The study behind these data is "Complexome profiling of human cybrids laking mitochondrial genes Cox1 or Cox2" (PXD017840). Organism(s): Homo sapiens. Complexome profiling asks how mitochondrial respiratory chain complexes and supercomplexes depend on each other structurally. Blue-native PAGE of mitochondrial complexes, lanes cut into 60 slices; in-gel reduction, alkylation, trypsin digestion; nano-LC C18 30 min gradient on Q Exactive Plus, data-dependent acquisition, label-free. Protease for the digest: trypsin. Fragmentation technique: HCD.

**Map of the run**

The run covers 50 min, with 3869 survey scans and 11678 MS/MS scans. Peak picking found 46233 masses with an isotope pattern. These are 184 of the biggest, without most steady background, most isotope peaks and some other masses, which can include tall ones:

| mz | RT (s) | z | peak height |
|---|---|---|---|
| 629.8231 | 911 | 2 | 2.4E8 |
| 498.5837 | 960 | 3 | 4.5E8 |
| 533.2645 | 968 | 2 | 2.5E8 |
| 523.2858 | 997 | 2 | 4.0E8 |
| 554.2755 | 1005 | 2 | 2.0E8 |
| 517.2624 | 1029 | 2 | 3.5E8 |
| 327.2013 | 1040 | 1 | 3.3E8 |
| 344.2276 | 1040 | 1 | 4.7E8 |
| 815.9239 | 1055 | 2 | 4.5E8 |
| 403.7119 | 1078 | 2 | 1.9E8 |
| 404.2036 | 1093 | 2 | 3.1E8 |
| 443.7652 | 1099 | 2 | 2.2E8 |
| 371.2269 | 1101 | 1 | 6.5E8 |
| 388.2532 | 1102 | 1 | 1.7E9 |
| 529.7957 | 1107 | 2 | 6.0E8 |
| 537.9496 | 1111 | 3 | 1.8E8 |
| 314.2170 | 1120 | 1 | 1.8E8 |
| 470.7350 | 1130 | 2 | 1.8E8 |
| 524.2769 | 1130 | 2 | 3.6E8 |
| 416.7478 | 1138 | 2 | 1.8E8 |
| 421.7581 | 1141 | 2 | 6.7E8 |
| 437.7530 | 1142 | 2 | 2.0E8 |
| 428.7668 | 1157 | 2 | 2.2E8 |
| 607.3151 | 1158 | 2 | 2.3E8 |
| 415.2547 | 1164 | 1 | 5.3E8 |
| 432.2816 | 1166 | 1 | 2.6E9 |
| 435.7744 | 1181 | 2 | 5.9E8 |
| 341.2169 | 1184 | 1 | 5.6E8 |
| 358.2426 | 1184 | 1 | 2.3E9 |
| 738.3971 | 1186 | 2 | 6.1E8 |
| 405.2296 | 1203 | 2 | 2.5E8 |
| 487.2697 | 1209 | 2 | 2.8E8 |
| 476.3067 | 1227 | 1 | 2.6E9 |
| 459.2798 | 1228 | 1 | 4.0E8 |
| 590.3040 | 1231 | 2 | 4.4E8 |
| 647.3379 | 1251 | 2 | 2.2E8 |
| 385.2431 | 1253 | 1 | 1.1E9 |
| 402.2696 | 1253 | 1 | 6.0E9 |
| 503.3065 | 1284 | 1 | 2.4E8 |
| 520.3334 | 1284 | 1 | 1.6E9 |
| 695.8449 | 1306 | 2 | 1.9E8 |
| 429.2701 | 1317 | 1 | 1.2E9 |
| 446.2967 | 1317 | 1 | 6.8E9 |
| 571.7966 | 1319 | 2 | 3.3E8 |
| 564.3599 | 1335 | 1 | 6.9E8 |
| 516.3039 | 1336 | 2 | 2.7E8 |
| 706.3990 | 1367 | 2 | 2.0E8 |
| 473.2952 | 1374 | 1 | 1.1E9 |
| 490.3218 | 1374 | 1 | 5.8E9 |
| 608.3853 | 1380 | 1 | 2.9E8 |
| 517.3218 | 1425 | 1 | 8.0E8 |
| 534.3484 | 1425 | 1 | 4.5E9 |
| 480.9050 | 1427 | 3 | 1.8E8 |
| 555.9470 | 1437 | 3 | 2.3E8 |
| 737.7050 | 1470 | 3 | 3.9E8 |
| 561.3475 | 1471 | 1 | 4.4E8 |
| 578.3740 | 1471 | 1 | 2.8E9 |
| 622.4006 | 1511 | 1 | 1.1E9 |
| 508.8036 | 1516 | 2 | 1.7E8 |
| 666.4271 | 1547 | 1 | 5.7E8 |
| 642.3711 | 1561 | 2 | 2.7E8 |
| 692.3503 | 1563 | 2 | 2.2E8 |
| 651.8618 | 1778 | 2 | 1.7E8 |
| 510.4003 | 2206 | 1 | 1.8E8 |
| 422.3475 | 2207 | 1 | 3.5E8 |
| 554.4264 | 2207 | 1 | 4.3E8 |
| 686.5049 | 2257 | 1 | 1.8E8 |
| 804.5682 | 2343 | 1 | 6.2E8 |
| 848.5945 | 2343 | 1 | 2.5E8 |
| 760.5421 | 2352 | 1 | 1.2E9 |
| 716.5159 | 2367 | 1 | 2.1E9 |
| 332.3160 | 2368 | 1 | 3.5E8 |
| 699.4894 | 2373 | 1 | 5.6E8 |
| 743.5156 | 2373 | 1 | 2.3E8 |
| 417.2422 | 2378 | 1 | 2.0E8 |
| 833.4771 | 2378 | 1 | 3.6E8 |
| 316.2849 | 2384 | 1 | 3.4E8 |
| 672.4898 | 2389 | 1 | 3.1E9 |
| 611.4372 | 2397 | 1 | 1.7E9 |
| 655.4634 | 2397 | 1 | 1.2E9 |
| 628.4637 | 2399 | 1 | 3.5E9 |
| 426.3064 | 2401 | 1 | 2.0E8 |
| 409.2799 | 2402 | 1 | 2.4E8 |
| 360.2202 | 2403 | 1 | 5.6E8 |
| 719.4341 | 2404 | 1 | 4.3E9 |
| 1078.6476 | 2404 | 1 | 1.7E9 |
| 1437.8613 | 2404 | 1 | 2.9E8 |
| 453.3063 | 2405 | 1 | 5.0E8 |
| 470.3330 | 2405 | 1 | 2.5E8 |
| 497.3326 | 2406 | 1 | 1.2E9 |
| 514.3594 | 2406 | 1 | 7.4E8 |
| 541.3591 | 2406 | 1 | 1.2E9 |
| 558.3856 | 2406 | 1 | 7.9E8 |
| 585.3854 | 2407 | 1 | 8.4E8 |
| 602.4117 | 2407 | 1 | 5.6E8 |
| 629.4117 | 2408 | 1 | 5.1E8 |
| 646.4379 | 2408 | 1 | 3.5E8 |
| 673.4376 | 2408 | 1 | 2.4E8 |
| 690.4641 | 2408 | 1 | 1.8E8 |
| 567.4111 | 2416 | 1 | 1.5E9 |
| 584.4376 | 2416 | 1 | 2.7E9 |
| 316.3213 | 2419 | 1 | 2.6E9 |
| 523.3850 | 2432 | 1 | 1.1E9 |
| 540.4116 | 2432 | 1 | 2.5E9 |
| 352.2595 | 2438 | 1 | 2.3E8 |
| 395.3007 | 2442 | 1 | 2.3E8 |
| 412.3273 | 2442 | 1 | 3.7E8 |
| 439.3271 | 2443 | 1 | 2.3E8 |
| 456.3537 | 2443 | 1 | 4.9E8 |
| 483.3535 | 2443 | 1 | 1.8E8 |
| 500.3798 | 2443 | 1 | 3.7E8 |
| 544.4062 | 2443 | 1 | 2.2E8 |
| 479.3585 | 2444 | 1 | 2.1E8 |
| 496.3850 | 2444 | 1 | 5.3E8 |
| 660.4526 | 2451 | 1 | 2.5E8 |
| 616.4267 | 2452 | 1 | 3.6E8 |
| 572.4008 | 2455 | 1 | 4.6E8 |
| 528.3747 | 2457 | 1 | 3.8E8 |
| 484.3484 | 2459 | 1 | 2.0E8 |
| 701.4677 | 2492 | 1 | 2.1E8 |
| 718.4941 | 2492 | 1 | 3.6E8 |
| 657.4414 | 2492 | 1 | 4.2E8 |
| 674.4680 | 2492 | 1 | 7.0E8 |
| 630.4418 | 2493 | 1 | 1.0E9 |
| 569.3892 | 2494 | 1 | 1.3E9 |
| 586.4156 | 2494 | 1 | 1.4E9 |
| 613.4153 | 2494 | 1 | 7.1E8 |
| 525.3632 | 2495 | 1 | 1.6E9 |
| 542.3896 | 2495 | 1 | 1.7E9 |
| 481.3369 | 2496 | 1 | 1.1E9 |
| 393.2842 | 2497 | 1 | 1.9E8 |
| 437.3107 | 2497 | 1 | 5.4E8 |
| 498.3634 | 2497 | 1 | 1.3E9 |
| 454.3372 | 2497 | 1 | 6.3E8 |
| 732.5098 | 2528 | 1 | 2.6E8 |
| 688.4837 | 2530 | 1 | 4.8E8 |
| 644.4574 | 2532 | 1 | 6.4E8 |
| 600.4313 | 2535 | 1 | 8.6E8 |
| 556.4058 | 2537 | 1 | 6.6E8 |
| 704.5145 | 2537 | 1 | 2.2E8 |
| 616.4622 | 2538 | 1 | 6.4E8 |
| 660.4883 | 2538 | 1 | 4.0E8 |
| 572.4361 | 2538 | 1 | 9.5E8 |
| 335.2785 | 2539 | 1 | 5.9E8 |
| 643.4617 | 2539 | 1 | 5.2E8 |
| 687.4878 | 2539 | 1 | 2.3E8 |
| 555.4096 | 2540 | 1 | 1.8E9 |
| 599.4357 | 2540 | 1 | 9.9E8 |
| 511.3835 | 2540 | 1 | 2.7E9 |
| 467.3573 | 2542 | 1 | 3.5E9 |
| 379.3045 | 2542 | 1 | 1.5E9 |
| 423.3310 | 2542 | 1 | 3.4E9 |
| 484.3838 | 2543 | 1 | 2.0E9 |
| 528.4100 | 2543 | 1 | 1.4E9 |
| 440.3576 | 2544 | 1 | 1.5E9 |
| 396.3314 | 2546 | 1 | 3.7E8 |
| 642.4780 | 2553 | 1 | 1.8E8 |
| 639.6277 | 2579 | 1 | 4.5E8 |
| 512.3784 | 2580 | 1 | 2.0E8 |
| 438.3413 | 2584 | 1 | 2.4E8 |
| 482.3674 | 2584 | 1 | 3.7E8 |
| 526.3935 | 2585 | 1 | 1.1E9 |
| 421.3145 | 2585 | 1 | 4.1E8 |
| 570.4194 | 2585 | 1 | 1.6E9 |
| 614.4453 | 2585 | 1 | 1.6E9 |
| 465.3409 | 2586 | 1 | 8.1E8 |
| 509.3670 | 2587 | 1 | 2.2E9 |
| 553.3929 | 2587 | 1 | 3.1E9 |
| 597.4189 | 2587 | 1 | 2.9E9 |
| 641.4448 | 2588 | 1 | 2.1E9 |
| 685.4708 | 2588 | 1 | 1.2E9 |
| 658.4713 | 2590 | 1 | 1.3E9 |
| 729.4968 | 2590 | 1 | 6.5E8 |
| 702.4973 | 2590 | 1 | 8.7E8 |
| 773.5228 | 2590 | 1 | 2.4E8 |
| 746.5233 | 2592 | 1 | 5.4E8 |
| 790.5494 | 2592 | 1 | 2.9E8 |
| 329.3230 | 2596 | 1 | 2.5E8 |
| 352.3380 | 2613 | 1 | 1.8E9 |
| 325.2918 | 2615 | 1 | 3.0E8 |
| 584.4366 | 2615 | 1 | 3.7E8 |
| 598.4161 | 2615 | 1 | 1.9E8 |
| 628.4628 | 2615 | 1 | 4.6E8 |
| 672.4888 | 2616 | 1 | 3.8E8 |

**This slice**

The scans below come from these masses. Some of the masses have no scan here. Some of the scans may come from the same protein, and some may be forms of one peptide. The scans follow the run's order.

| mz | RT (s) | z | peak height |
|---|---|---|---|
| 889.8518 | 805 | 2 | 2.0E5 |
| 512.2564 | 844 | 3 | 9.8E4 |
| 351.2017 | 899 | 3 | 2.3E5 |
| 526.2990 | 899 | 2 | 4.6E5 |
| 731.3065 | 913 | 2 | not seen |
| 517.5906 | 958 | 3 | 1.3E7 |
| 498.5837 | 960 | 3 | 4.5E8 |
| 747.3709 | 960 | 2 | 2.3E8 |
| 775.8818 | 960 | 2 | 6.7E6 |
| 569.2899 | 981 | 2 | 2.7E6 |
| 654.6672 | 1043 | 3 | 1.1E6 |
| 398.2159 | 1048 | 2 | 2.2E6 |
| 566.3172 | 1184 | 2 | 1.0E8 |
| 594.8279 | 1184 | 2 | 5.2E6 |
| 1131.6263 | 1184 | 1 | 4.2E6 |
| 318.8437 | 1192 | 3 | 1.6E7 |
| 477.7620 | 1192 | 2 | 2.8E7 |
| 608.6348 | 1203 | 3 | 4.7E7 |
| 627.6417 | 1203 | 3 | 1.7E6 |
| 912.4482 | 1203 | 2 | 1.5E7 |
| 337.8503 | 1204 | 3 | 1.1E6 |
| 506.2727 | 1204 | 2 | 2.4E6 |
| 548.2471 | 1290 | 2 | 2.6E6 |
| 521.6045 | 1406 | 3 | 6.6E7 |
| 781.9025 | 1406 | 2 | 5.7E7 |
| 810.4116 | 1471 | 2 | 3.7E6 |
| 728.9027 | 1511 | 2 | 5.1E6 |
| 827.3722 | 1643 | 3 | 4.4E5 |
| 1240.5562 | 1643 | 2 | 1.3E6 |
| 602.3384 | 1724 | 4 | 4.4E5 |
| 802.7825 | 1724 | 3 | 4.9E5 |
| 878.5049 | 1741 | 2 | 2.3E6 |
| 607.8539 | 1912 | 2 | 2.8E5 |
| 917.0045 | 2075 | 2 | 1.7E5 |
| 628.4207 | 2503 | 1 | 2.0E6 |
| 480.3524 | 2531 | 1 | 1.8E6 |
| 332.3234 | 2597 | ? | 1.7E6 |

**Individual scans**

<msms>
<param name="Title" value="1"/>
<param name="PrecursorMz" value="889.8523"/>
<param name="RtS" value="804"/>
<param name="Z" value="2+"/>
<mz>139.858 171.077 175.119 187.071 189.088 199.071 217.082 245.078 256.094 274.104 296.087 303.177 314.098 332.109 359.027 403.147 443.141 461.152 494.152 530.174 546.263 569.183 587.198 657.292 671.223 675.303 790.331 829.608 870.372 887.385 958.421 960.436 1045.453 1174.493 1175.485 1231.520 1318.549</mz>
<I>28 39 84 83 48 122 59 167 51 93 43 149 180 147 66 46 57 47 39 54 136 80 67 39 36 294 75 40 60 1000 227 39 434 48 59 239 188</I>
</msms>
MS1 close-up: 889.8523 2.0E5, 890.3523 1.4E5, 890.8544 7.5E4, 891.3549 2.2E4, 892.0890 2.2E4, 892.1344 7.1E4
Best match: ESDESGESAPDEGGEGAR
Reliability: firm
Interpreted peaks:
175.119: y1
187.071: int. GE
189.088: a2
199.071: b2-H2O
217.082: b2
245.078: int. DE
256.094: int. ESG-H2O
274.104: int. ESG
303.177: y3
314.098: b3-H2O
332.109: b3
403.147: int. ESGE
443.141: b4-H2O
461.152: b4
530.174: b5-H2O
546.263: y6
587.198: b6-H2O
657.292: y7-H2O
675.303: y7
790.331: y8
887.385: y9
958.421: y10
1045.453: y11
1174.493: y12
1231.520: y13
1318.549: y14

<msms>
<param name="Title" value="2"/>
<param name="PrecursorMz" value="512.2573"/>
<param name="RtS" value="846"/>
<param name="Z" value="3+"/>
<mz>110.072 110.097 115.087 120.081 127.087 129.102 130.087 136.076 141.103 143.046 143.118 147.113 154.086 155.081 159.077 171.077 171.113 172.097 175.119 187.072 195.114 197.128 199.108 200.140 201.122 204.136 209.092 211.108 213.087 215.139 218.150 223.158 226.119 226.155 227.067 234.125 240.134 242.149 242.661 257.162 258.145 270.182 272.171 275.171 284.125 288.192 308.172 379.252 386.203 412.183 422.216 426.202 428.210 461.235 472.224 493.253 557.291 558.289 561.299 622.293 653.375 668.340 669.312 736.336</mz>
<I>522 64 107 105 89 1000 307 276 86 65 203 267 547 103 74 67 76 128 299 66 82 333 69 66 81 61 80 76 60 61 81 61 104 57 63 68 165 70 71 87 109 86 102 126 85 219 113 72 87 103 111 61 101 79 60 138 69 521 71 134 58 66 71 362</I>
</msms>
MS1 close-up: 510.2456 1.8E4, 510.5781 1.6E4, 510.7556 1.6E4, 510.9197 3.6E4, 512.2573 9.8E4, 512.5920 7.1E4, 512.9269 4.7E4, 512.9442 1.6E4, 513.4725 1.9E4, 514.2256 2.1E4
Best match: [+57.0215]-IHNAENIQPGEQK
Reliability: fair
Could also be: IH[+57.0215]NAENIQPGEQK [speculative]
Interpreted peaks (best match):
110.072: immonium H
129.102: y1-H2O
130.087: y1-NH3
143.118: a1
147.113: y1
171.113: b1
257.162: y2-H2O
258.145: y2-NH3
275.171: y2
284.125: int. PGE
308.172: b2
386.203: y3-H2O
412.183: int. QPGE
422.216: b3
461.235: y4
493.253: b4
558.289: y5
622.293: b5
668.340: y6-H2O
669.312: y6-NH3
736.336: b6

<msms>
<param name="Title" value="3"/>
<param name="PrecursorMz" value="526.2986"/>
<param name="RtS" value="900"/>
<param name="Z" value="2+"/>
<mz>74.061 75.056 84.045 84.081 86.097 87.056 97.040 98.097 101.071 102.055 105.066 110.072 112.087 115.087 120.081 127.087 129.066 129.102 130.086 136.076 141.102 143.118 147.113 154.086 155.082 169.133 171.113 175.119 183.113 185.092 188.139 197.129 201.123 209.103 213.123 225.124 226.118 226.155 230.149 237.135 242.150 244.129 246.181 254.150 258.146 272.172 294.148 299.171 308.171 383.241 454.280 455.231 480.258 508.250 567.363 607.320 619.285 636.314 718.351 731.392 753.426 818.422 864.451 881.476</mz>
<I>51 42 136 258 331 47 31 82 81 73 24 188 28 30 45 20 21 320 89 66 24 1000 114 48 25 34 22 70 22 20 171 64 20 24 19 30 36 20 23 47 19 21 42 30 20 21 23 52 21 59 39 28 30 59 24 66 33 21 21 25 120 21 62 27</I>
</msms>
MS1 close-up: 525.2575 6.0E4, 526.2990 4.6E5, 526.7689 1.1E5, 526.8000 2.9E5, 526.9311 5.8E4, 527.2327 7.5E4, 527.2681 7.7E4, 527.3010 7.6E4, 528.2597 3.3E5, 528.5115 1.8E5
Best match: [+57.0215]-LQGEIAHVK
Reliability: good
Interpreted peaks:
84.045: immonium E-H2O
84.081: immonium K-NH3
86.097: immonium L/I
101.071: immonium Q
102.055: immonium E
110.072: immonium H
129.102: y1-H2O
130.086: y1-NH3
143.118: a1
147.113: y1
171.113: b1
209.103: int. AH
237.135: int. HV
246.181: y2
299.171: b2
308.171: int. AHV
383.241: y3
454.280: y4
567.363: y5
753.426: y7
864.451: y8-NH3
881.476: y8

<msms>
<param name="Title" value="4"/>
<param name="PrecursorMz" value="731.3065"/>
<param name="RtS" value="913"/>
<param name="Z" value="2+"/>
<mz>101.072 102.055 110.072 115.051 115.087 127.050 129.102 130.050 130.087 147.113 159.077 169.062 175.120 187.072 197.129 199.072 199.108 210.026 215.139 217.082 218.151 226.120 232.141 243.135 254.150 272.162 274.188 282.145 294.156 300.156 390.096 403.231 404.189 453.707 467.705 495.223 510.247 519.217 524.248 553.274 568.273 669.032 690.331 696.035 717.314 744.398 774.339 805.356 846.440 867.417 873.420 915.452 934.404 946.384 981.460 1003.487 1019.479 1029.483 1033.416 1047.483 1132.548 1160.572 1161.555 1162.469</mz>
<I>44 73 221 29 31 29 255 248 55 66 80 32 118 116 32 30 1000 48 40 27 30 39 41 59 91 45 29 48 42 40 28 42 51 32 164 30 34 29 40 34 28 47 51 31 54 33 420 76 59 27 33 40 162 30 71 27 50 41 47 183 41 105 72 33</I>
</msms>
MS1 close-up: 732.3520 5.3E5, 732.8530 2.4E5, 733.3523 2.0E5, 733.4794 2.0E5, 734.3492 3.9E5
Best match: EGIESGDPGTDD[+57.0215]GR
Reliability: fair
Interpreted peaks:
102.055: a1
159.077: a2
169.062: b2-H2O
175.120: y1
187.072: b2
232.141: y2
272.162: a3
282.145: b3-H2O
300.156: b3
404.189: y3
519.217: y4
774.339: y7
946.384: y9
1033.416: y10
1162.469: y11

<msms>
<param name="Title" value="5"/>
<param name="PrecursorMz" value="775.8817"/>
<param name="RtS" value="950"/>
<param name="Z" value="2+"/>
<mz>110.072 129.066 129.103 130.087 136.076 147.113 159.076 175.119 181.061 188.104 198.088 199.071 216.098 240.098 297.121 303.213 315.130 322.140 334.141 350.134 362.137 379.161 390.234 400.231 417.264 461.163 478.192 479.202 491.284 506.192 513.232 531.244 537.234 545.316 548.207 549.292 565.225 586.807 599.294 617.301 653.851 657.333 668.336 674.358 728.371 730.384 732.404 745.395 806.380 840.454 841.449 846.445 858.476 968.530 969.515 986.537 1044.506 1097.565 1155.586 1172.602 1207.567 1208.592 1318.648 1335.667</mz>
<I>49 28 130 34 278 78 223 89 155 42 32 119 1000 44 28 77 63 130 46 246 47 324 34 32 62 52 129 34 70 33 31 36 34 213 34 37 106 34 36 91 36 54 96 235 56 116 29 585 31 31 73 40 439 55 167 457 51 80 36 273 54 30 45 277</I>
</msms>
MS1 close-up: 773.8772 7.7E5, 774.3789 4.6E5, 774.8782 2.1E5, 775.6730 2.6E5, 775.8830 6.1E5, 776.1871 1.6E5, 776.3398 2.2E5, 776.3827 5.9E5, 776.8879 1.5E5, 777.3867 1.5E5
Best match: SQYE[+57.0215]QLAEQNRK
Reliability: good
Interpreted peaks:
129.103: y1-H2O
130.087: y1-NH3
136.076: immonium Y
147.113: y1
188.104: a2
198.088: b2-H2O
199.071: b2-NH3
216.098: b2
297.121: int. E[+57.0215]Q-H2O
303.213: y2
315.130: int. E[+57.0215]Q
322.140: int. YE[+57.0215]-CO
350.134: int. YE[+57.0215]
362.137: b3-NH3
379.161: b3
400.231: y3-NH3
478.192: int. QYE[+57.0215]
537.234: a4
545.316: y4
565.225: b4
586.807: y9++
657.333: y5-NH3
668.336: y10++
674.358: y5
728.371: y6-NH3
745.395: y6
841.449: y7-NH3
858.476: y7
968.530: y8-H2O
969.515: y8-NH3
986.537: y8
1155.586: y9-NH3
1172.602: y9
1318.648: y10-NH3
1335.667: y10

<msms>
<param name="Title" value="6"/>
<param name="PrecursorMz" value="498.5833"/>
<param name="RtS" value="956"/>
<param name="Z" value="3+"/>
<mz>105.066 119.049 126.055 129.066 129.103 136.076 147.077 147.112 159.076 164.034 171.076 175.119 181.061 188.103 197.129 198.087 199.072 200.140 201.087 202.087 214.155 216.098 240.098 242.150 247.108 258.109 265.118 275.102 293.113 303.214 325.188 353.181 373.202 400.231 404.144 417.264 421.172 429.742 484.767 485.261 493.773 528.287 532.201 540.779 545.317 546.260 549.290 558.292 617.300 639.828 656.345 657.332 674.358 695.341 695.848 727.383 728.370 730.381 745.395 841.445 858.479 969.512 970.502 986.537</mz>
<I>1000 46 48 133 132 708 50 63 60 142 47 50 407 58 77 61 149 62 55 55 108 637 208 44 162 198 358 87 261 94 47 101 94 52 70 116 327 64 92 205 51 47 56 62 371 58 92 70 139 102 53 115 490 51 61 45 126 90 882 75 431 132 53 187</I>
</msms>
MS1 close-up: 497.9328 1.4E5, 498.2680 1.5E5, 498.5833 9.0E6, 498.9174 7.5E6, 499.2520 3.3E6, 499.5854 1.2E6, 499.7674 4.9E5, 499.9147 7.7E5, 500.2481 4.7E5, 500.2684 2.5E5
Compared with scan 5, the neutral mass is about 57.02 Da lighter. Recurring here: scan 5's b2, y1, y2, y4, y5, y6, y7 and y8. Shifted by that mass, divided by the ion's charge: that scan's y9++ to 558.292, y10++ to 639.828.
Best match: SQYEQLAEQNRK
Reliability: firm
Interpreted peaks:
129.103: y1-H2O
136.076: immonium Y
147.112: y1
188.103: a2
198.087: b2-H2O
199.072: b2-NH3
201.087: int. AE
214.155: int. QL-CO
216.098: b2
240.098: int. EQ-H2O
242.150: int. QL
258.109: int. EQ
265.118: int. YE-CO
275.102: int. YE-H2O
293.113: int. YE
303.214: y2
373.202: y6++
400.231: y3-NH3
421.172: int. QYE
429.742: y7++
484.767: y8-H2O++
485.261: y8-NH3++
493.773: y8++
528.287: y4-NH3
545.317: y4
549.290: y9-H2O++
558.292: y9++
639.828: y10++
656.345: y5-H2O
657.332: y5-NH3
674.358: y5
695.341: y11-NH3++
695.848: y11-NH3++ 13C
727.383: y6-H2O
728.370: y6-NH3
745.395: y6
841.445: y7-NH3
858.479: y7
969.512: y8-NH3
986.537: y8

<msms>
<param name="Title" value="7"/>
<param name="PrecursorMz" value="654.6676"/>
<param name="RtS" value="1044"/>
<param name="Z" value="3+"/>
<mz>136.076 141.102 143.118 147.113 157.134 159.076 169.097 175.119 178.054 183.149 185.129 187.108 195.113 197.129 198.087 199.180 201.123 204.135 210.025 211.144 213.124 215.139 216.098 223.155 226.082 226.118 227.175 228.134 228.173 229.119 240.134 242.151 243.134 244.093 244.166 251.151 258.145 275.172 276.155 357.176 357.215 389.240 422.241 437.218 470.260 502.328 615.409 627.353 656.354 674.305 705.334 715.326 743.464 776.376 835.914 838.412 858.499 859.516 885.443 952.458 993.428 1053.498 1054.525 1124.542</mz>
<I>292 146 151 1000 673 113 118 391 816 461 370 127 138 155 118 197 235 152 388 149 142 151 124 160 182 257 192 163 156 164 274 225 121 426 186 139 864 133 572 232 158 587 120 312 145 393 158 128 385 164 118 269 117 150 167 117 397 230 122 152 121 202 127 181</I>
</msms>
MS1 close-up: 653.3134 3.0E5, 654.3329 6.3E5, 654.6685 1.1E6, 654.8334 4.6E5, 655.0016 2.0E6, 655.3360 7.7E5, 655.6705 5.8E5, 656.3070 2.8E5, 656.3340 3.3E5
Best match: KVENEDM[+15.9949]NKDQILLEK
Reliability: firm
Interpreted peaks:
147.113: y1
211.144: b2-NH3
228.173: b2
258.145: y2-H2O
276.155: y2
357.176: int. DQI
357.215: b3
389.240: y3
470.260: int. DQIL
502.328: y4
615.409: y5
674.305: b11++
715.326: b6
743.464: y6
858.499: y7

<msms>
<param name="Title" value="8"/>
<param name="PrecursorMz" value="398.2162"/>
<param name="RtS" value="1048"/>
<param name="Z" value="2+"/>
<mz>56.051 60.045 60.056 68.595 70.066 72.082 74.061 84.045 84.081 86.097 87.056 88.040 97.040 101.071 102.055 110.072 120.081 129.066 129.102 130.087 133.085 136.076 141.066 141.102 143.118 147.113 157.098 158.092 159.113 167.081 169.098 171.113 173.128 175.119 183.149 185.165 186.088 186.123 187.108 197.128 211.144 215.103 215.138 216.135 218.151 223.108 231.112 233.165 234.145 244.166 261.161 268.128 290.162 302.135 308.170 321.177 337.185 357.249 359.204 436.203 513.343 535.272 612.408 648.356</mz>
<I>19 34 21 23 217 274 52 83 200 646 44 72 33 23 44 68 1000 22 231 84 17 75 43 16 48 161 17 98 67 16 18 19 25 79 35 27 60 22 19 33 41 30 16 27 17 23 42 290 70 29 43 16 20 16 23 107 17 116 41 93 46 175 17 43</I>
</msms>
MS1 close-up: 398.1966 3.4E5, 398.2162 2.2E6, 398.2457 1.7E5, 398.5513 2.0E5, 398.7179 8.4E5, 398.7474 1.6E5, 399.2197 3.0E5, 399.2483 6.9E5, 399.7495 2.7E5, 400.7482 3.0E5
Best match: FLVDSSK
Reliability: firm
Interpreted peaks:
60.045: immonium S
72.082: immonium V
84.081: immonium K-NH3
86.097: immonium L/I
88.040: immonium D
120.081: immonium F
129.102: y1-H2O
130.087: y1-NH3
147.113: y1
187.108: int. VD-CO
215.103: int. VD
216.135: y2-H2O
233.165: a2
234.145: y2
261.161: b2
302.135: int. VDS
321.177: y3
436.203: y4
535.272: y5
648.356: y6

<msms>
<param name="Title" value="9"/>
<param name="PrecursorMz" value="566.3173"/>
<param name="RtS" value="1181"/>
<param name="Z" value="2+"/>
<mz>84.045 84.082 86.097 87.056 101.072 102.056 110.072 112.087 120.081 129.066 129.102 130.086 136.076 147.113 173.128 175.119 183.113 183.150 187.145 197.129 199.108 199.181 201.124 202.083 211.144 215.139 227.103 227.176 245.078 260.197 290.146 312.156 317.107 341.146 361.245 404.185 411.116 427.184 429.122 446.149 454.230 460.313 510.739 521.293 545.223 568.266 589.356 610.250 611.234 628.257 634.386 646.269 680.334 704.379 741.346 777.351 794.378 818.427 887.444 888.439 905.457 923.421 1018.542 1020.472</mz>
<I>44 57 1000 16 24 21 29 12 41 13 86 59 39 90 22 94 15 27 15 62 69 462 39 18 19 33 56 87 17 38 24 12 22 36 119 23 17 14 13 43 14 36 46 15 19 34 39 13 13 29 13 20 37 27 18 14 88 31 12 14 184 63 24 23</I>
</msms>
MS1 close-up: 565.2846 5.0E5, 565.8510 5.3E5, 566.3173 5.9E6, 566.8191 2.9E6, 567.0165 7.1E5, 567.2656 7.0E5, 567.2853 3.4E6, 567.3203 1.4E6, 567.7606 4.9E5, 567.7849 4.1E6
Best match: LLSNDEVTIK
Reliability: firm
Interpreted peaks:
84.045: immonium E-H2O
84.082: immonium K-NH3
86.097: immonium L/I
87.056: immonium N
102.056: immonium E
129.102: y1-H2O
130.086: y1-NH3
147.113: y1
173.128: int. LS-CO
183.113: int. LS-H2O
187.145: int. TI-CO
197.129: int. TI-H2O
199.181: a2
201.124: int. LS
202.083: int. SN
215.139: int. TI
227.176: b2
245.078: int. DE
260.197: y2
317.107: int. SND
361.245: y3
446.149: int. SNDE
460.313: y4
589.356: y5
704.379: y6
818.427: y7
887.444: y8-H2O
888.439: y8-NH3
905.457: y8
1018.542: y9
Likely co-fragmented peptide: LPENLYNDR/2 at m/z 567.28, with y1 175.119, b2 211.144, y2 290.146, b4 454.230, y5 680.334, y6 794.378, y7 923.421, y8 1020.472

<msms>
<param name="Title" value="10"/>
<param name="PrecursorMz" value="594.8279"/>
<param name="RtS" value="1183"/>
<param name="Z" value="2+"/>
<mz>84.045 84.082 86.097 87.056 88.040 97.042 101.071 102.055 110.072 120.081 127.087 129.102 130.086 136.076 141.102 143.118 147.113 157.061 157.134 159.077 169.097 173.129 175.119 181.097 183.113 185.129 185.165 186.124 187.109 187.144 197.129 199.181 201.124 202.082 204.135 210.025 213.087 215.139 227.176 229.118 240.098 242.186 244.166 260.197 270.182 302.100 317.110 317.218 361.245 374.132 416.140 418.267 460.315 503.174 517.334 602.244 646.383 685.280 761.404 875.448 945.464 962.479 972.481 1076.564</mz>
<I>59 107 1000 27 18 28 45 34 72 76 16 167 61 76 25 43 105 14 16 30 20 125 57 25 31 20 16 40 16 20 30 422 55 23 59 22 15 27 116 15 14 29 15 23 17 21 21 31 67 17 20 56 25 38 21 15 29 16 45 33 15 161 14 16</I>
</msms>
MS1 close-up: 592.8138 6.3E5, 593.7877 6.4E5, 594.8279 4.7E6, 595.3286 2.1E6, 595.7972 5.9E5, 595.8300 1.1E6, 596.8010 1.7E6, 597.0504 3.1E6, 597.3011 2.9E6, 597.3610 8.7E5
Compared with scan 9, the neutral mass is about 57.02 Da heavier. Shared peaks include scan 9's b2, y1, y2, y3 and y4. Moved by the same mass: that scan's y5 to 646.383, y6 to 761.404, y7 to 875.448, y8 to 962.479.
Best match: LLSNDE[+57.0215]VTIK
Reliability: tentative
Could also be: LLSND[+57.0215]EVTIK [speculative]
Interpreted peaks (best match):
84.082: immonium K-NH3
86.097: immonium L/I
87.056: immonium N
88.040: immonium D
129.102: y1-H2O
130.086: y1-NH3
147.113: y1
173.129: int. LS-CO
183.113: int. LS-H2O
187.144: int. TI-CO
197.129: int. TI-H2O
199.181: a2
201.124: int. LS
202.082: int. SN
215.139: int. TI
227.176: b2
242.186: y2-H2O
260.197: y2
302.100: int. DE[+57.0215]
317.110: int. SND
361.245: y3
416.140: int. NDE[+57.0215]
460.315: y4
503.174: int. SNDE[+57.0215]
646.383: y5
761.404: y6
875.448: y7
962.479: y8

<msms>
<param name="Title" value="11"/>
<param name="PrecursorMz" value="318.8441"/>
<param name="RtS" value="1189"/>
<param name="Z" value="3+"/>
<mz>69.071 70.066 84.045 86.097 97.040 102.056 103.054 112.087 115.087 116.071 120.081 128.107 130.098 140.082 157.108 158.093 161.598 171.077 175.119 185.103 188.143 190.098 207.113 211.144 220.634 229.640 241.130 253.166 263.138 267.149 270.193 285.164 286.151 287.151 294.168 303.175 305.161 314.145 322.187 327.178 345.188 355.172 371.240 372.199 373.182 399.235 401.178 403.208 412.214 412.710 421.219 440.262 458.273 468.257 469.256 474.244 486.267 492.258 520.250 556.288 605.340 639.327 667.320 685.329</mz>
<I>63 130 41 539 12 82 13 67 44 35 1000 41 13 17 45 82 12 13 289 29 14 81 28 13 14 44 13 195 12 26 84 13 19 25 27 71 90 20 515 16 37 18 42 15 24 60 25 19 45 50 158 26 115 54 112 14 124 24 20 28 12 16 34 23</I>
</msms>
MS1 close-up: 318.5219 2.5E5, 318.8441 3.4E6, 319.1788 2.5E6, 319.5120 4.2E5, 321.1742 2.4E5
Best match: IRESFFR
Reliability: firm
Interpreted peaks:
84.045: immonium E-H2O
86.097: immonium L/I
102.056: immonium E
112.087: immonium R-NH3
120.081: immonium F
157.108: y1-H2O
158.093: y1-NH3
161.598: y2++
175.119: y1
253.166: b2-NH3
270.193: b2
286.151: int. RE
305.161: y2-NH3
322.187: y2
355.172: int. RES-H2O
371.240: a3
373.182: int. RES
399.235: b3
412.214: y6-H2O++
412.710: y6-NH3++
421.219: y6++
458.273: a4
468.257: b4-H2O
469.256: y3
486.267: b4
520.250: int. RESF
556.288: y4
667.320: y5-H2O
685.329: y5

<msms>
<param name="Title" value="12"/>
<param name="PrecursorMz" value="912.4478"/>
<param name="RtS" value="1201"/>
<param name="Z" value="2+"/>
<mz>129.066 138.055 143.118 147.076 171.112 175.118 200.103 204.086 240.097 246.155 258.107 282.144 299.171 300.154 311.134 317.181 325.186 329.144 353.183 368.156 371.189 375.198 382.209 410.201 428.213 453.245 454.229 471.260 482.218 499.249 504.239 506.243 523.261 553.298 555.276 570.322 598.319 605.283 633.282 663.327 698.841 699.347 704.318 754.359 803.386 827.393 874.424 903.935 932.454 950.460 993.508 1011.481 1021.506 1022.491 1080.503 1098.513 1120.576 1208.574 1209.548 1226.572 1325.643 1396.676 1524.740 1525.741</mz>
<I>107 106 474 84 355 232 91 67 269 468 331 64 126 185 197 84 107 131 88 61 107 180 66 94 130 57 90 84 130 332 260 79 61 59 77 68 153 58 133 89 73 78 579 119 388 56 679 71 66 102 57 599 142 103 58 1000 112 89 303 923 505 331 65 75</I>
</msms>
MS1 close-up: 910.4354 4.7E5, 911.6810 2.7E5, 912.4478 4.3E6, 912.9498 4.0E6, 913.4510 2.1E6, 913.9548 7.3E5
Best match: GIEQAVQSHAVAEEEAR
Reliability: firm
Interpreted peaks:
143.118: a2
171.112: b2
175.118: y1
200.103: int. QA
240.097: int. EQ-H2O
246.155: y2
258.107: int. EQ
282.144: b3-H2O
299.171: int. QAV
300.154: b3
311.134: int. EQA-H2O
329.144: int. EQA
353.183: int. IEQ-H2O
371.189: int. IEQ
375.198: y3
410.201: b4-H2O
428.213: b4
482.218: b5-NH3
499.249: b5
504.239: y4
506.243: y9++
570.322: a6
598.319: b6
605.283: y11-NH3++
633.282: y5
663.327: y12++
698.841: y13++
699.347: y13++ 13C
704.318: y6
754.359: y14-NH3++
803.386: y7
827.393: y15++
874.424: y8
903.935: precursor-NH3++
932.454: b9-H2O
950.460: b9
993.508: a10
1011.481: y9
1021.506: b10
1080.503: y10-H2O
1098.513: y10
1120.576: b11
1209.548: y11-NH3
1226.572: y11
1325.643: y12
1396.676: y13
1524.740: y14
1525.741: y14 13C

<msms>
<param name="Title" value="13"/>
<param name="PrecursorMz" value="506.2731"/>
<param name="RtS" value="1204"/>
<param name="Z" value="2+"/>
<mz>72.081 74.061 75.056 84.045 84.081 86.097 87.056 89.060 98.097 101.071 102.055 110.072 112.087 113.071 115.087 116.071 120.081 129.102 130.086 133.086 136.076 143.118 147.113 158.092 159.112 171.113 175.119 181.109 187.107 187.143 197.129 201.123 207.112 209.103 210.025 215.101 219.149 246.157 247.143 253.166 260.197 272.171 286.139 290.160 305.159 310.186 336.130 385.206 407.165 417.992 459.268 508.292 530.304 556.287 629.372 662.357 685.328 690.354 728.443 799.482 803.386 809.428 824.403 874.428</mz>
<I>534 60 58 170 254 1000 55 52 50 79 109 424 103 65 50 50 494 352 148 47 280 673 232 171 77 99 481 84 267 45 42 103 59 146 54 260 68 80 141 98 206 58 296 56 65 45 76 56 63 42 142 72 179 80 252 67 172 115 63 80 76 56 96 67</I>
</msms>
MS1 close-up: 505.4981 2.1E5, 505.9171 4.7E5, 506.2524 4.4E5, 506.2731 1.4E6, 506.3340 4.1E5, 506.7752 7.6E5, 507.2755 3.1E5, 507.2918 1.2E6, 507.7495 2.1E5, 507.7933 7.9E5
Against scan 11, the neutral mass is about 57.02 Da heavier. Shared peaks include that scan's y1, y4 and y5.
Best match: [+57.0215]-IRESFFR
Reliability: good
Interpreted peaks:
84.045: immonium E-H2O
86.097: immonium L/I
102.055: immonium E
112.087: immonium R-NH3
120.081: immonium F
143.118: a1
158.092: y1-NH3
171.113: b1
175.119: y1
305.159: y2-NH3
310.186: b2-NH3
556.287: y4
662.357: a5
685.328: y5
690.354: b5
824.403: y6-NH3

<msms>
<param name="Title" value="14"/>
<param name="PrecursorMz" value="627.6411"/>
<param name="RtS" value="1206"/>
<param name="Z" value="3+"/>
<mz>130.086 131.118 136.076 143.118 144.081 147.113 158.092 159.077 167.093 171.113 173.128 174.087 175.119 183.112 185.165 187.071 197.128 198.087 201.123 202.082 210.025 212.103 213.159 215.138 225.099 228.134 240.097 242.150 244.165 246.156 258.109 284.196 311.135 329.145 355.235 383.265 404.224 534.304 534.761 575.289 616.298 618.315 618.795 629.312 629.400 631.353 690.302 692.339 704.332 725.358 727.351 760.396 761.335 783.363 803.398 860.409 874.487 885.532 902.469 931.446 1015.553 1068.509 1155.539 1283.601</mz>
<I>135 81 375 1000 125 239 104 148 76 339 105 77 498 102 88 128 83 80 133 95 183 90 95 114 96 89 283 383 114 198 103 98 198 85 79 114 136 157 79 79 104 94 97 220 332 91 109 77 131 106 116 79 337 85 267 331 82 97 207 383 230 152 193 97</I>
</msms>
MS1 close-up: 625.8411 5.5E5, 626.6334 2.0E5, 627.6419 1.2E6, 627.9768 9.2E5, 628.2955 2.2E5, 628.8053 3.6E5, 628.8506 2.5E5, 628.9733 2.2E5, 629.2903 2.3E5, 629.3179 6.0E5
Best match: GIEQAVQSHAVAEEE[+57.0215]AR
Reliability: speculative
Could also be: GIEQAVQSHAVAE[+57.0215]EEAR [speculative]; GIEQAVQSHAVAEE[+57.0215]EAR [speculative]
Interpreted peaks (best match):
143.118: a2
158.092: y1-NH3
171.113: b2
175.119: y1
242.150: int. AVA
246.156: y2
311.135: int. EQA-H2O
329.145: int. EQA
534.761: y9++
690.302: y5
725.358: b14++
727.351: y13++
761.335: y6
860.409: y7
931.446: y8
1068.509: y9
1155.539: y10
1283.601: y11

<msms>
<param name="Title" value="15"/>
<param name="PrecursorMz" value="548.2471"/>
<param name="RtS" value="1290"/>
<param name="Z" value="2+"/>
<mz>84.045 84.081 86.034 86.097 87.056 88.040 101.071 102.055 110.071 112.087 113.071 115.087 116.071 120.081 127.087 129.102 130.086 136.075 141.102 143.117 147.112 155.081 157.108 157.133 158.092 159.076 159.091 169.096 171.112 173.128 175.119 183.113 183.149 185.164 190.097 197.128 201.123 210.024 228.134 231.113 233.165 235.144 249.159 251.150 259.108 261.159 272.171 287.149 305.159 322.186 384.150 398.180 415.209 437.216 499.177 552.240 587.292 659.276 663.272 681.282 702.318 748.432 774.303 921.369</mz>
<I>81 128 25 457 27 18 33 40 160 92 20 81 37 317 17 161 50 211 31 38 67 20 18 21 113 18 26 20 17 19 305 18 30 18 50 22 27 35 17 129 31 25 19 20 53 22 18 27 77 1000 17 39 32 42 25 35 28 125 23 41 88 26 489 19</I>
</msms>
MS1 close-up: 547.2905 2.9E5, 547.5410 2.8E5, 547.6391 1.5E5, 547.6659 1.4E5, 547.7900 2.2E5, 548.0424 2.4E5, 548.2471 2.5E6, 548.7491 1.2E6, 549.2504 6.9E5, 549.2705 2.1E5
Best match: [-17.0265]-QFREDDFR
Reliability: firm
Interpreted peaks:
84.045: a1
88.040: immonium D
101.071: immonium Q
102.055: immonium E
112.087: immonium R-NH3
120.081: immonium F
157.108: y1-H2O
158.092: y1-NH3
175.119: y1
231.113: a2
259.108: b2
305.159: y2-NH3
322.186: y2
398.180: b3-NH3
415.209: b3
437.216: y3
552.240: y4
659.276: b5
663.272: y5-H2O
681.282: y5
774.303: b6
921.369: b7

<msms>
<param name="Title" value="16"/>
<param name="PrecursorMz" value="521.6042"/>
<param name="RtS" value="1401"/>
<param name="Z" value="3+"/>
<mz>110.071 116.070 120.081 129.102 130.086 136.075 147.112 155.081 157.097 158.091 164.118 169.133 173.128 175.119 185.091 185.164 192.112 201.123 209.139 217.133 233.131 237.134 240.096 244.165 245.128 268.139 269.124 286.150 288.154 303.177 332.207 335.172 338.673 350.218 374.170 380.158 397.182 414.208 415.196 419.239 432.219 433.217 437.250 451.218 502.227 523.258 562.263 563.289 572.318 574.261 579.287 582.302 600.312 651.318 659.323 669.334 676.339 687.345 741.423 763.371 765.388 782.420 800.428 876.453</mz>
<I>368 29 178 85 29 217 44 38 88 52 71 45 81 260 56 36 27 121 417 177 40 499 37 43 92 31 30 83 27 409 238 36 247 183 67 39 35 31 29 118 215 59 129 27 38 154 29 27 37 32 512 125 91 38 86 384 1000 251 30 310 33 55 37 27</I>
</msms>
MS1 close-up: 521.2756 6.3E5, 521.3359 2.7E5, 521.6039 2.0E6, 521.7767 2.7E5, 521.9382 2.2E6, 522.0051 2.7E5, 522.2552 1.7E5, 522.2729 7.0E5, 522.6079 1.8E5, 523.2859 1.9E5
Best match: HVISYSLSPFEQR
Reliability: firm
Interpreted peaks:
110.071: immonium H
120.081: immonium F
136.075: immonium Y
157.097: int. SP-CO
158.091: y1-NH3
173.128: int. IS-CO
175.119: y1
185.091: int. SP
201.123: int. IS
209.139: a2
217.133: int. PF-CO
237.134: b2
245.128: int. PF
286.150: y2-NH3
288.154: int. SLS
303.177: y2
332.207: b3-H2O
335.172: b6-H2O++
338.673: y5++
350.218: b3
374.170: int. PFE
414.208: y3-H2O
415.196: y3-NH3
419.239: b4-H2O
432.219: y3
437.250: b4
451.218: int. ISYS
502.227: int. PFEQ
562.263: y4-NH3
572.318: a5
579.287: y4
582.302: b5-H2O
600.312: b5
669.334: b6-H2O
676.339: y5
687.345: b6
763.371: y6
782.420: b7-H2O
800.428: b7
876.453: y7

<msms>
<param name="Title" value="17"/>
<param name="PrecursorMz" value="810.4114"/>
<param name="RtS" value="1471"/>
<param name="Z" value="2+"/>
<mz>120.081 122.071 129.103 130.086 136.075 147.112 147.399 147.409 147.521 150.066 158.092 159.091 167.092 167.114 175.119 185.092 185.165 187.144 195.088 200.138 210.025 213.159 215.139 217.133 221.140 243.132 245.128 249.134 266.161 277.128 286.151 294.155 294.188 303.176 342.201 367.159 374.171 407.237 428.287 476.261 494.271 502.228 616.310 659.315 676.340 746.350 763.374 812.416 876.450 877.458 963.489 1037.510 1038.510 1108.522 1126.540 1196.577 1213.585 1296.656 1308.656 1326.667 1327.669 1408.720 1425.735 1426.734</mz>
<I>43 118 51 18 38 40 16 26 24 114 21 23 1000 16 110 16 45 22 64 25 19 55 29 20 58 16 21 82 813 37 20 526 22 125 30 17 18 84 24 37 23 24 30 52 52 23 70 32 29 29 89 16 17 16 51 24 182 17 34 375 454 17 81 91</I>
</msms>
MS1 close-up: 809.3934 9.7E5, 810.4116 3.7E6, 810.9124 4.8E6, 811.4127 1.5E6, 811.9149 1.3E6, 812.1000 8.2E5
Against scan 16, this peptide measures about 57.02 Da heavier. Recurring here: that scan's y1, y2, y5, y6 and y7. Shifted by that mass: scan 16's b2 to 294.155, b3 to 407.237, b4 to 494.271.
Best match: H[+57.0215]VISYSLSPFEQR
Reliability: fair
Could also be: [+57.0215]-HVISYSLSPFEQR [speculative]
Interpreted peaks (best match):
120.081: immonium F
136.075: immonium Y
158.092: y1-NH3
167.092: a1
175.119: y1
185.092: int. SP
185.165: int. VI-CO
213.159: int. VI
217.133: int. PF-CO
245.128: int. PF
266.161: a2
286.151: y2-NH3
294.155: b2
303.176: y2
374.171: int. PFE
407.237: b3
476.261: b4-H2O
494.271: b4
502.228: int. PFEQ
676.340: y5
746.350: y6-NH3
763.374: y6
876.450: y7
877.458: y7 13C
963.489: y8
1126.540: y9
1213.585: y10
1308.656: y11-H2O
1326.667: y11
1327.669: y11 13C
1408.720: y12-NH3
1425.735: y12
1426.734: y12 13C

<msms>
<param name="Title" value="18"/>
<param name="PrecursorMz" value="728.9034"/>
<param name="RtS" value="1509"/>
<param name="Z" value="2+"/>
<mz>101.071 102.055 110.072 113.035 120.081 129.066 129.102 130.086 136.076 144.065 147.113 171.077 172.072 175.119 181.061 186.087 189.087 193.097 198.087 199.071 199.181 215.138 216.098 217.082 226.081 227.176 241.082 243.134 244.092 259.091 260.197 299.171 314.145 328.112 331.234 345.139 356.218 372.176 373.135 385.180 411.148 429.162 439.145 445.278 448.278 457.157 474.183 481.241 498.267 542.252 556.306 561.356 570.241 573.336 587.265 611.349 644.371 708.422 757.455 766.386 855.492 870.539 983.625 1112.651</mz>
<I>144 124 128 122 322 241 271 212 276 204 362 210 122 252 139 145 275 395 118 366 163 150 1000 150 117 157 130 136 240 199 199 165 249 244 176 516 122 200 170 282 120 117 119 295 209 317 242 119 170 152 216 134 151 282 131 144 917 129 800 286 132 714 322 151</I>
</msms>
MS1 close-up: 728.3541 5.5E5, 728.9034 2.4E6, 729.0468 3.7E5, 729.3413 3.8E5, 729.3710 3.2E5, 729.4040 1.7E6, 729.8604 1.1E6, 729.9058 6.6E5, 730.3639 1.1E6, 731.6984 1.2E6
Best match: EDQTLKPGKVDVK
Reliability: tentative
Interpreted peaks:
101.071: immonium Q
102.055: a1
129.102: y1-H2O
130.086: y1-NH3
147.113: y1
217.082: a2
345.139: a3
373.135: b3
457.157: b4-NH3
474.183: b4
570.241: b5-NH3
587.265: b5
870.539: y8
983.625: y9

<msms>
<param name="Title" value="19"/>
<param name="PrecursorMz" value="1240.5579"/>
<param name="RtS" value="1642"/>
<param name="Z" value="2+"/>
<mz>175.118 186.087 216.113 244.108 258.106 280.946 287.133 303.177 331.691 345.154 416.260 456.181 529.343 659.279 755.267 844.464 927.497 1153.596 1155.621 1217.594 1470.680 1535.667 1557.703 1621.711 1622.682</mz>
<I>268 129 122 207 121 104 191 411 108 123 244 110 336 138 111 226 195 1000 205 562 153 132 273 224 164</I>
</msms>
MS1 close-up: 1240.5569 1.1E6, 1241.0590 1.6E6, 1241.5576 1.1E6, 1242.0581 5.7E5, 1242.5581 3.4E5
Best match: GWTGQESLSDSDPEM[+15.9949]WELLQR
Reliability: firm
Interpreted peaks:
175.118: y1
186.087: int. GQ
216.113: a2
244.108: b2
258.106: int. QE
287.133: int. TGQ
303.177: y2
345.154: b3
416.260: y3
529.343: y4
659.279: b6
844.464: y6
927.497: y7-CH4SO
1153.596: y9-CH4SO
1217.594: y9
1470.680: y12-CH4SO
1557.703: y13-CH4SO
1621.711: y13

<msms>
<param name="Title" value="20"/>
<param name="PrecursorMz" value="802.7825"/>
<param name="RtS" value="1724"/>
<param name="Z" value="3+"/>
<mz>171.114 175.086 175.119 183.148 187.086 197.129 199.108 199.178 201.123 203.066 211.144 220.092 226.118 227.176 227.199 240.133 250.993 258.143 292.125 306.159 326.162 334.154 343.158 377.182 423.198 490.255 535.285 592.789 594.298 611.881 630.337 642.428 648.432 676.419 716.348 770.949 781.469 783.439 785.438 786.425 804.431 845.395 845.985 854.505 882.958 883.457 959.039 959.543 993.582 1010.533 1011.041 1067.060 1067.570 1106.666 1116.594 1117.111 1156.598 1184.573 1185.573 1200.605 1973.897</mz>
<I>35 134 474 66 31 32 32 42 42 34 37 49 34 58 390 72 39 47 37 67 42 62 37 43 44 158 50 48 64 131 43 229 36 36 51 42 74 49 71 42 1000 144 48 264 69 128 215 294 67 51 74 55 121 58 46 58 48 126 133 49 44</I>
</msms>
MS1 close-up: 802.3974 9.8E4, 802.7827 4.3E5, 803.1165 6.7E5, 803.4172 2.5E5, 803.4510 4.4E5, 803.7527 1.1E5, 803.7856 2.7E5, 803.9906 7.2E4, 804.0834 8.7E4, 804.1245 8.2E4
Best match: [+27.9949]-FWKPEEPIEVIRPDIAALVR
Reliability: good
Interpreted peaks:
175.119: y1
334.154: a2
423.198: b6++
592.789: b9++
611.881: y11++
642.428: y6
676.419: y12++
716.348: b5
781.469: y14++
845.395: b6
845.985: y15++
854.505: y8
882.958: b14++
883.457: b14++ 13C
959.039: y17++
959.543: y17++ 13C
993.582: y9-NH3
1010.533: b17++
1011.041: b17++ 13C
1067.060: b18++
1067.570: b18++ 13C
1106.666: y10-NH3
1116.594: b19++
1184.573: b9
1185.573: b9 13C

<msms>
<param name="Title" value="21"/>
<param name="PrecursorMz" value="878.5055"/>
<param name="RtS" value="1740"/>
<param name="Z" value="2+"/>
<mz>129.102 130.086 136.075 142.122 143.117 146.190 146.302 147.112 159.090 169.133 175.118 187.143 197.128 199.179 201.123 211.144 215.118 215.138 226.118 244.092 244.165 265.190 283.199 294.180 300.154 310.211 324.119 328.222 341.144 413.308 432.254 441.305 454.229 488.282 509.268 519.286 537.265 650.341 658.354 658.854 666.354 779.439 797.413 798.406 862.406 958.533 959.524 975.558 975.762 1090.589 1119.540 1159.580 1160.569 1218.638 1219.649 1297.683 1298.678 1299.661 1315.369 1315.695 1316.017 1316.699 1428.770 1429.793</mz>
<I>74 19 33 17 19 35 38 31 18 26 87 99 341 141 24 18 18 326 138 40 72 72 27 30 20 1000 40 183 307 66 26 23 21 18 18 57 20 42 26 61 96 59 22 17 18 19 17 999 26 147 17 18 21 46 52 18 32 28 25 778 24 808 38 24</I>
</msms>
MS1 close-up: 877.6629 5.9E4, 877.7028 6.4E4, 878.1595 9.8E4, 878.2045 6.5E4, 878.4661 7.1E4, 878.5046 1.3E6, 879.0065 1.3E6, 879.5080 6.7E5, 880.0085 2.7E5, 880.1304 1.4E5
Best match: ITIIPQDPVLFSGSLR
Reliability: firm
Interpreted peaks:
175.118: y1
187.143: a2
197.128: b2-H2O
201.123: int. SL
211.144: int. IP
215.138: b2
226.118: int. PQ
244.092: int. QD
310.211: b3-H2O
328.222: b3
341.144: int. PQD
413.308: a4
432.254: y4
441.305: b4
454.229: int. IPQD
488.282: y9++
519.286: y5
537.265: int. PQDPV
658.354: y12++
666.354: y6
779.439: y7
958.533: y9-NH3
975.558: y9
1090.589: y10
1218.638: y11
1219.649: y11 13C
1297.683: y12-H2O
1298.678: y12-NH3
1315.695: y12
1316.699: y12 13C
1428.770: y13

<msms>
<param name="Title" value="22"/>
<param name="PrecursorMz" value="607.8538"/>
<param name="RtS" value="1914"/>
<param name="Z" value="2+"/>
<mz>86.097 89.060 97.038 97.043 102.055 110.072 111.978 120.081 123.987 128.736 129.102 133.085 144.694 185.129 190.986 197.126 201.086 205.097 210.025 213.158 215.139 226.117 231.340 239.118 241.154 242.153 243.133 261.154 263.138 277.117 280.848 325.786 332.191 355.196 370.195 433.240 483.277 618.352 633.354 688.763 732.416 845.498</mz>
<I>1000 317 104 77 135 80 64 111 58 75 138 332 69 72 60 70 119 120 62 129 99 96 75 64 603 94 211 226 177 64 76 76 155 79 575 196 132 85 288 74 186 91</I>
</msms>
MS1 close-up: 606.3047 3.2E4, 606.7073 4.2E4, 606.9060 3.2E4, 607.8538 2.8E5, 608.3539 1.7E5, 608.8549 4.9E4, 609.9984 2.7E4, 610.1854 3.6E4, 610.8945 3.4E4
Best match: [+27.9949]-VLELVSITANK
Reliability: good
Interpreted peaks:
86.097: immonium L/I
102.055: immonium E
129.102: y1-H2O
197.126: int. IT-H2O
213.158: a2
215.139: int. IT
241.154: b2
243.133: int. LE
261.154: y2
332.191: y3
370.195: b3
433.240: y4
483.277: b4
633.354: y6
732.416: y7
845.498: y8

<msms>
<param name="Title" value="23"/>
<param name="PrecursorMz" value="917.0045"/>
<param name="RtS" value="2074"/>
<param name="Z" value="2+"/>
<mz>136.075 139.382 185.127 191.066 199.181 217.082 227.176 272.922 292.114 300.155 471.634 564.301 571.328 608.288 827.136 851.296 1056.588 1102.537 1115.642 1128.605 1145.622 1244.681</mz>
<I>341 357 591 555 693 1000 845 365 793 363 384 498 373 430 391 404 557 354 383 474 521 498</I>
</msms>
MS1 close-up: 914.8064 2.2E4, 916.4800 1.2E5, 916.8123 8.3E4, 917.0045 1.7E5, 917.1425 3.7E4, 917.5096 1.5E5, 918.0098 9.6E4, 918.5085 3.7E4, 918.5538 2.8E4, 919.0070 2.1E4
Best match: LLGESVGIFGTAVILATDG
Reliability: good
Interpreted peaks:
191.066: y2
199.181: a2
227.176: b2
292.114: y3
300.155: int. LGE
1056.588: b11-H2O
1145.622: b12
1244.681: b13

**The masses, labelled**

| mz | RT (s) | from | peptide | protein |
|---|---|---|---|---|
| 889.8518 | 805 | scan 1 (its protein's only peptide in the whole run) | ESDESGESAPDEGGEGAR | ATG9A (rests on one peptide) |
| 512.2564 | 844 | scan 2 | [+57.0215]-IHNAENIQPGEQK (site uncertain) | EIF4G1 |
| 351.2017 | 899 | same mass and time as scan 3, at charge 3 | [+57.0215]-LQGEIAHVK | KRT2 (or a close relative), a contaminant |
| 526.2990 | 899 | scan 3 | [+57.0215]-LQGEIAHVK | KRT2 (or a close relative), a contaminant |
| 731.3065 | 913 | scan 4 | EGIESGDPGTDD[+57.0215]GR (uncertain) | ASPH, if the peptide is right |
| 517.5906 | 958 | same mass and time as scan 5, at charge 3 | SQYE[+57.0215]QLAEQNRK | KRT10 (or a close relative), a contaminant |
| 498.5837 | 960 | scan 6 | SQYEQLAEQNRK | KRT10 (or a close relative), a contaminant |
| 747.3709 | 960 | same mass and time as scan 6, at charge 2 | SQYEQLAEQNRK | KRT10 (or a close relative), a contaminant |
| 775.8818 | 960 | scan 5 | SQYE[+57.0215]QLAEQNRK | KRT10 (or a close relative), a contaminant |
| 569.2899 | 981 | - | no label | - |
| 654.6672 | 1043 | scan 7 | KVENEDM[+15.9949]NKDQILLEK | SEPTIN2 |
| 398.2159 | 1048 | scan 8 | FLVDSSK | GPX8 |
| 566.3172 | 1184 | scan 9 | LLSNDEVTIK | TFG |
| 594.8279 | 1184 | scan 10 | LLSNDE[+57.0215]VTIK (uncertain) | TFG, if the peptide is right |
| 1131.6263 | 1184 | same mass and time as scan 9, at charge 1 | LLSNDEVTIK | TFG |
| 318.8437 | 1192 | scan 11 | IRESFFR | UQCRQ |
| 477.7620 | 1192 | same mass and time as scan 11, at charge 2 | IRESFFR | UQCRQ |
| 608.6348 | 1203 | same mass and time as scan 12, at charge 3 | GIEQAVQSHAVAEEEAR | IMMT |
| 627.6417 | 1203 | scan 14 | GIEQAVQSHAVAEEE[+57.0215]AR (only a guess) | IMMT, if the peptide is right |
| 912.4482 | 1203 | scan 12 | GIEQAVQSHAVAEEEAR | IMMT |
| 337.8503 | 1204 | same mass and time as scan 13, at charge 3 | [+57.0215]-IRESFFR | UQCRQ |
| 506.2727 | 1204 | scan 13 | [+57.0215]-IRESFFR | UQCRQ |
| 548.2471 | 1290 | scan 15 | [-17.0265]-QFREDDFR | SHMT2 |
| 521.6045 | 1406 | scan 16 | HVISYSLSPFEQR | UQCRQ |
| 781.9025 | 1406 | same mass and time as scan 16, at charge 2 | HVISYSLSPFEQR | UQCRQ |
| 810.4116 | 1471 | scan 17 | H[+57.0215]VISYSLSPFEQR (site uncertain) | UQCRQ |
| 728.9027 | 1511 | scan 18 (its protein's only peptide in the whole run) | EDQTLKPGKVDVK (uncertain) | MIA, if the peptide is right (rests on one peptide) |
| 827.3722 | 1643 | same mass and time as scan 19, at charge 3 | GWTGQESLSDSDPEM[+15.9949]WELLQR | SHMT2 |
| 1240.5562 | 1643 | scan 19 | GWTGQESLSDSDPEM[+15.9949]WELLQR | SHMT2 |
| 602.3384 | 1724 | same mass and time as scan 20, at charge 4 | [+27.9949]-FWKPEEPIEVIRPDIAALVR | GPX8 |
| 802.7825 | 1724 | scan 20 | [+27.9949]-FWKPEEPIEVIRPDIAALVR | GPX8 |
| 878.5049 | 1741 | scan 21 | ITIIPQDPVLFSGSLR | ABCC1 |
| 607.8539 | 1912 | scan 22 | [+27.9949]-VLELVSITANK | SHMT2 |
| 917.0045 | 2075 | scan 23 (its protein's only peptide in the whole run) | LLGESVGIFGTAVILATDG | TMEM101 (rests on one peptide) |
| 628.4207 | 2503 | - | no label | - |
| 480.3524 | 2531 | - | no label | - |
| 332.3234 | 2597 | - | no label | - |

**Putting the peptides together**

- Scans 8 and 20: 2 peptides of Probable glutathione peroxidase 8 (GPX8, Q8TED1). These scans cover residues 153-159 and 180-199 of its 209 residues.
- Scans 11, 13, 16 and 17: 2 peptides of Cytochrome b-c1 complex subunit 8 (UQCRQ, O14949). These scans cover residues 13-25 and 42-48 of its 82 residues.
- Scans 15, 19 and 22: 3 peptides of Serine hydroxymethyltransferase, mitochondrial (SHMT2, P34897). These scans cover residues 42-62, 399-409 and 435-442 of its 504 residues.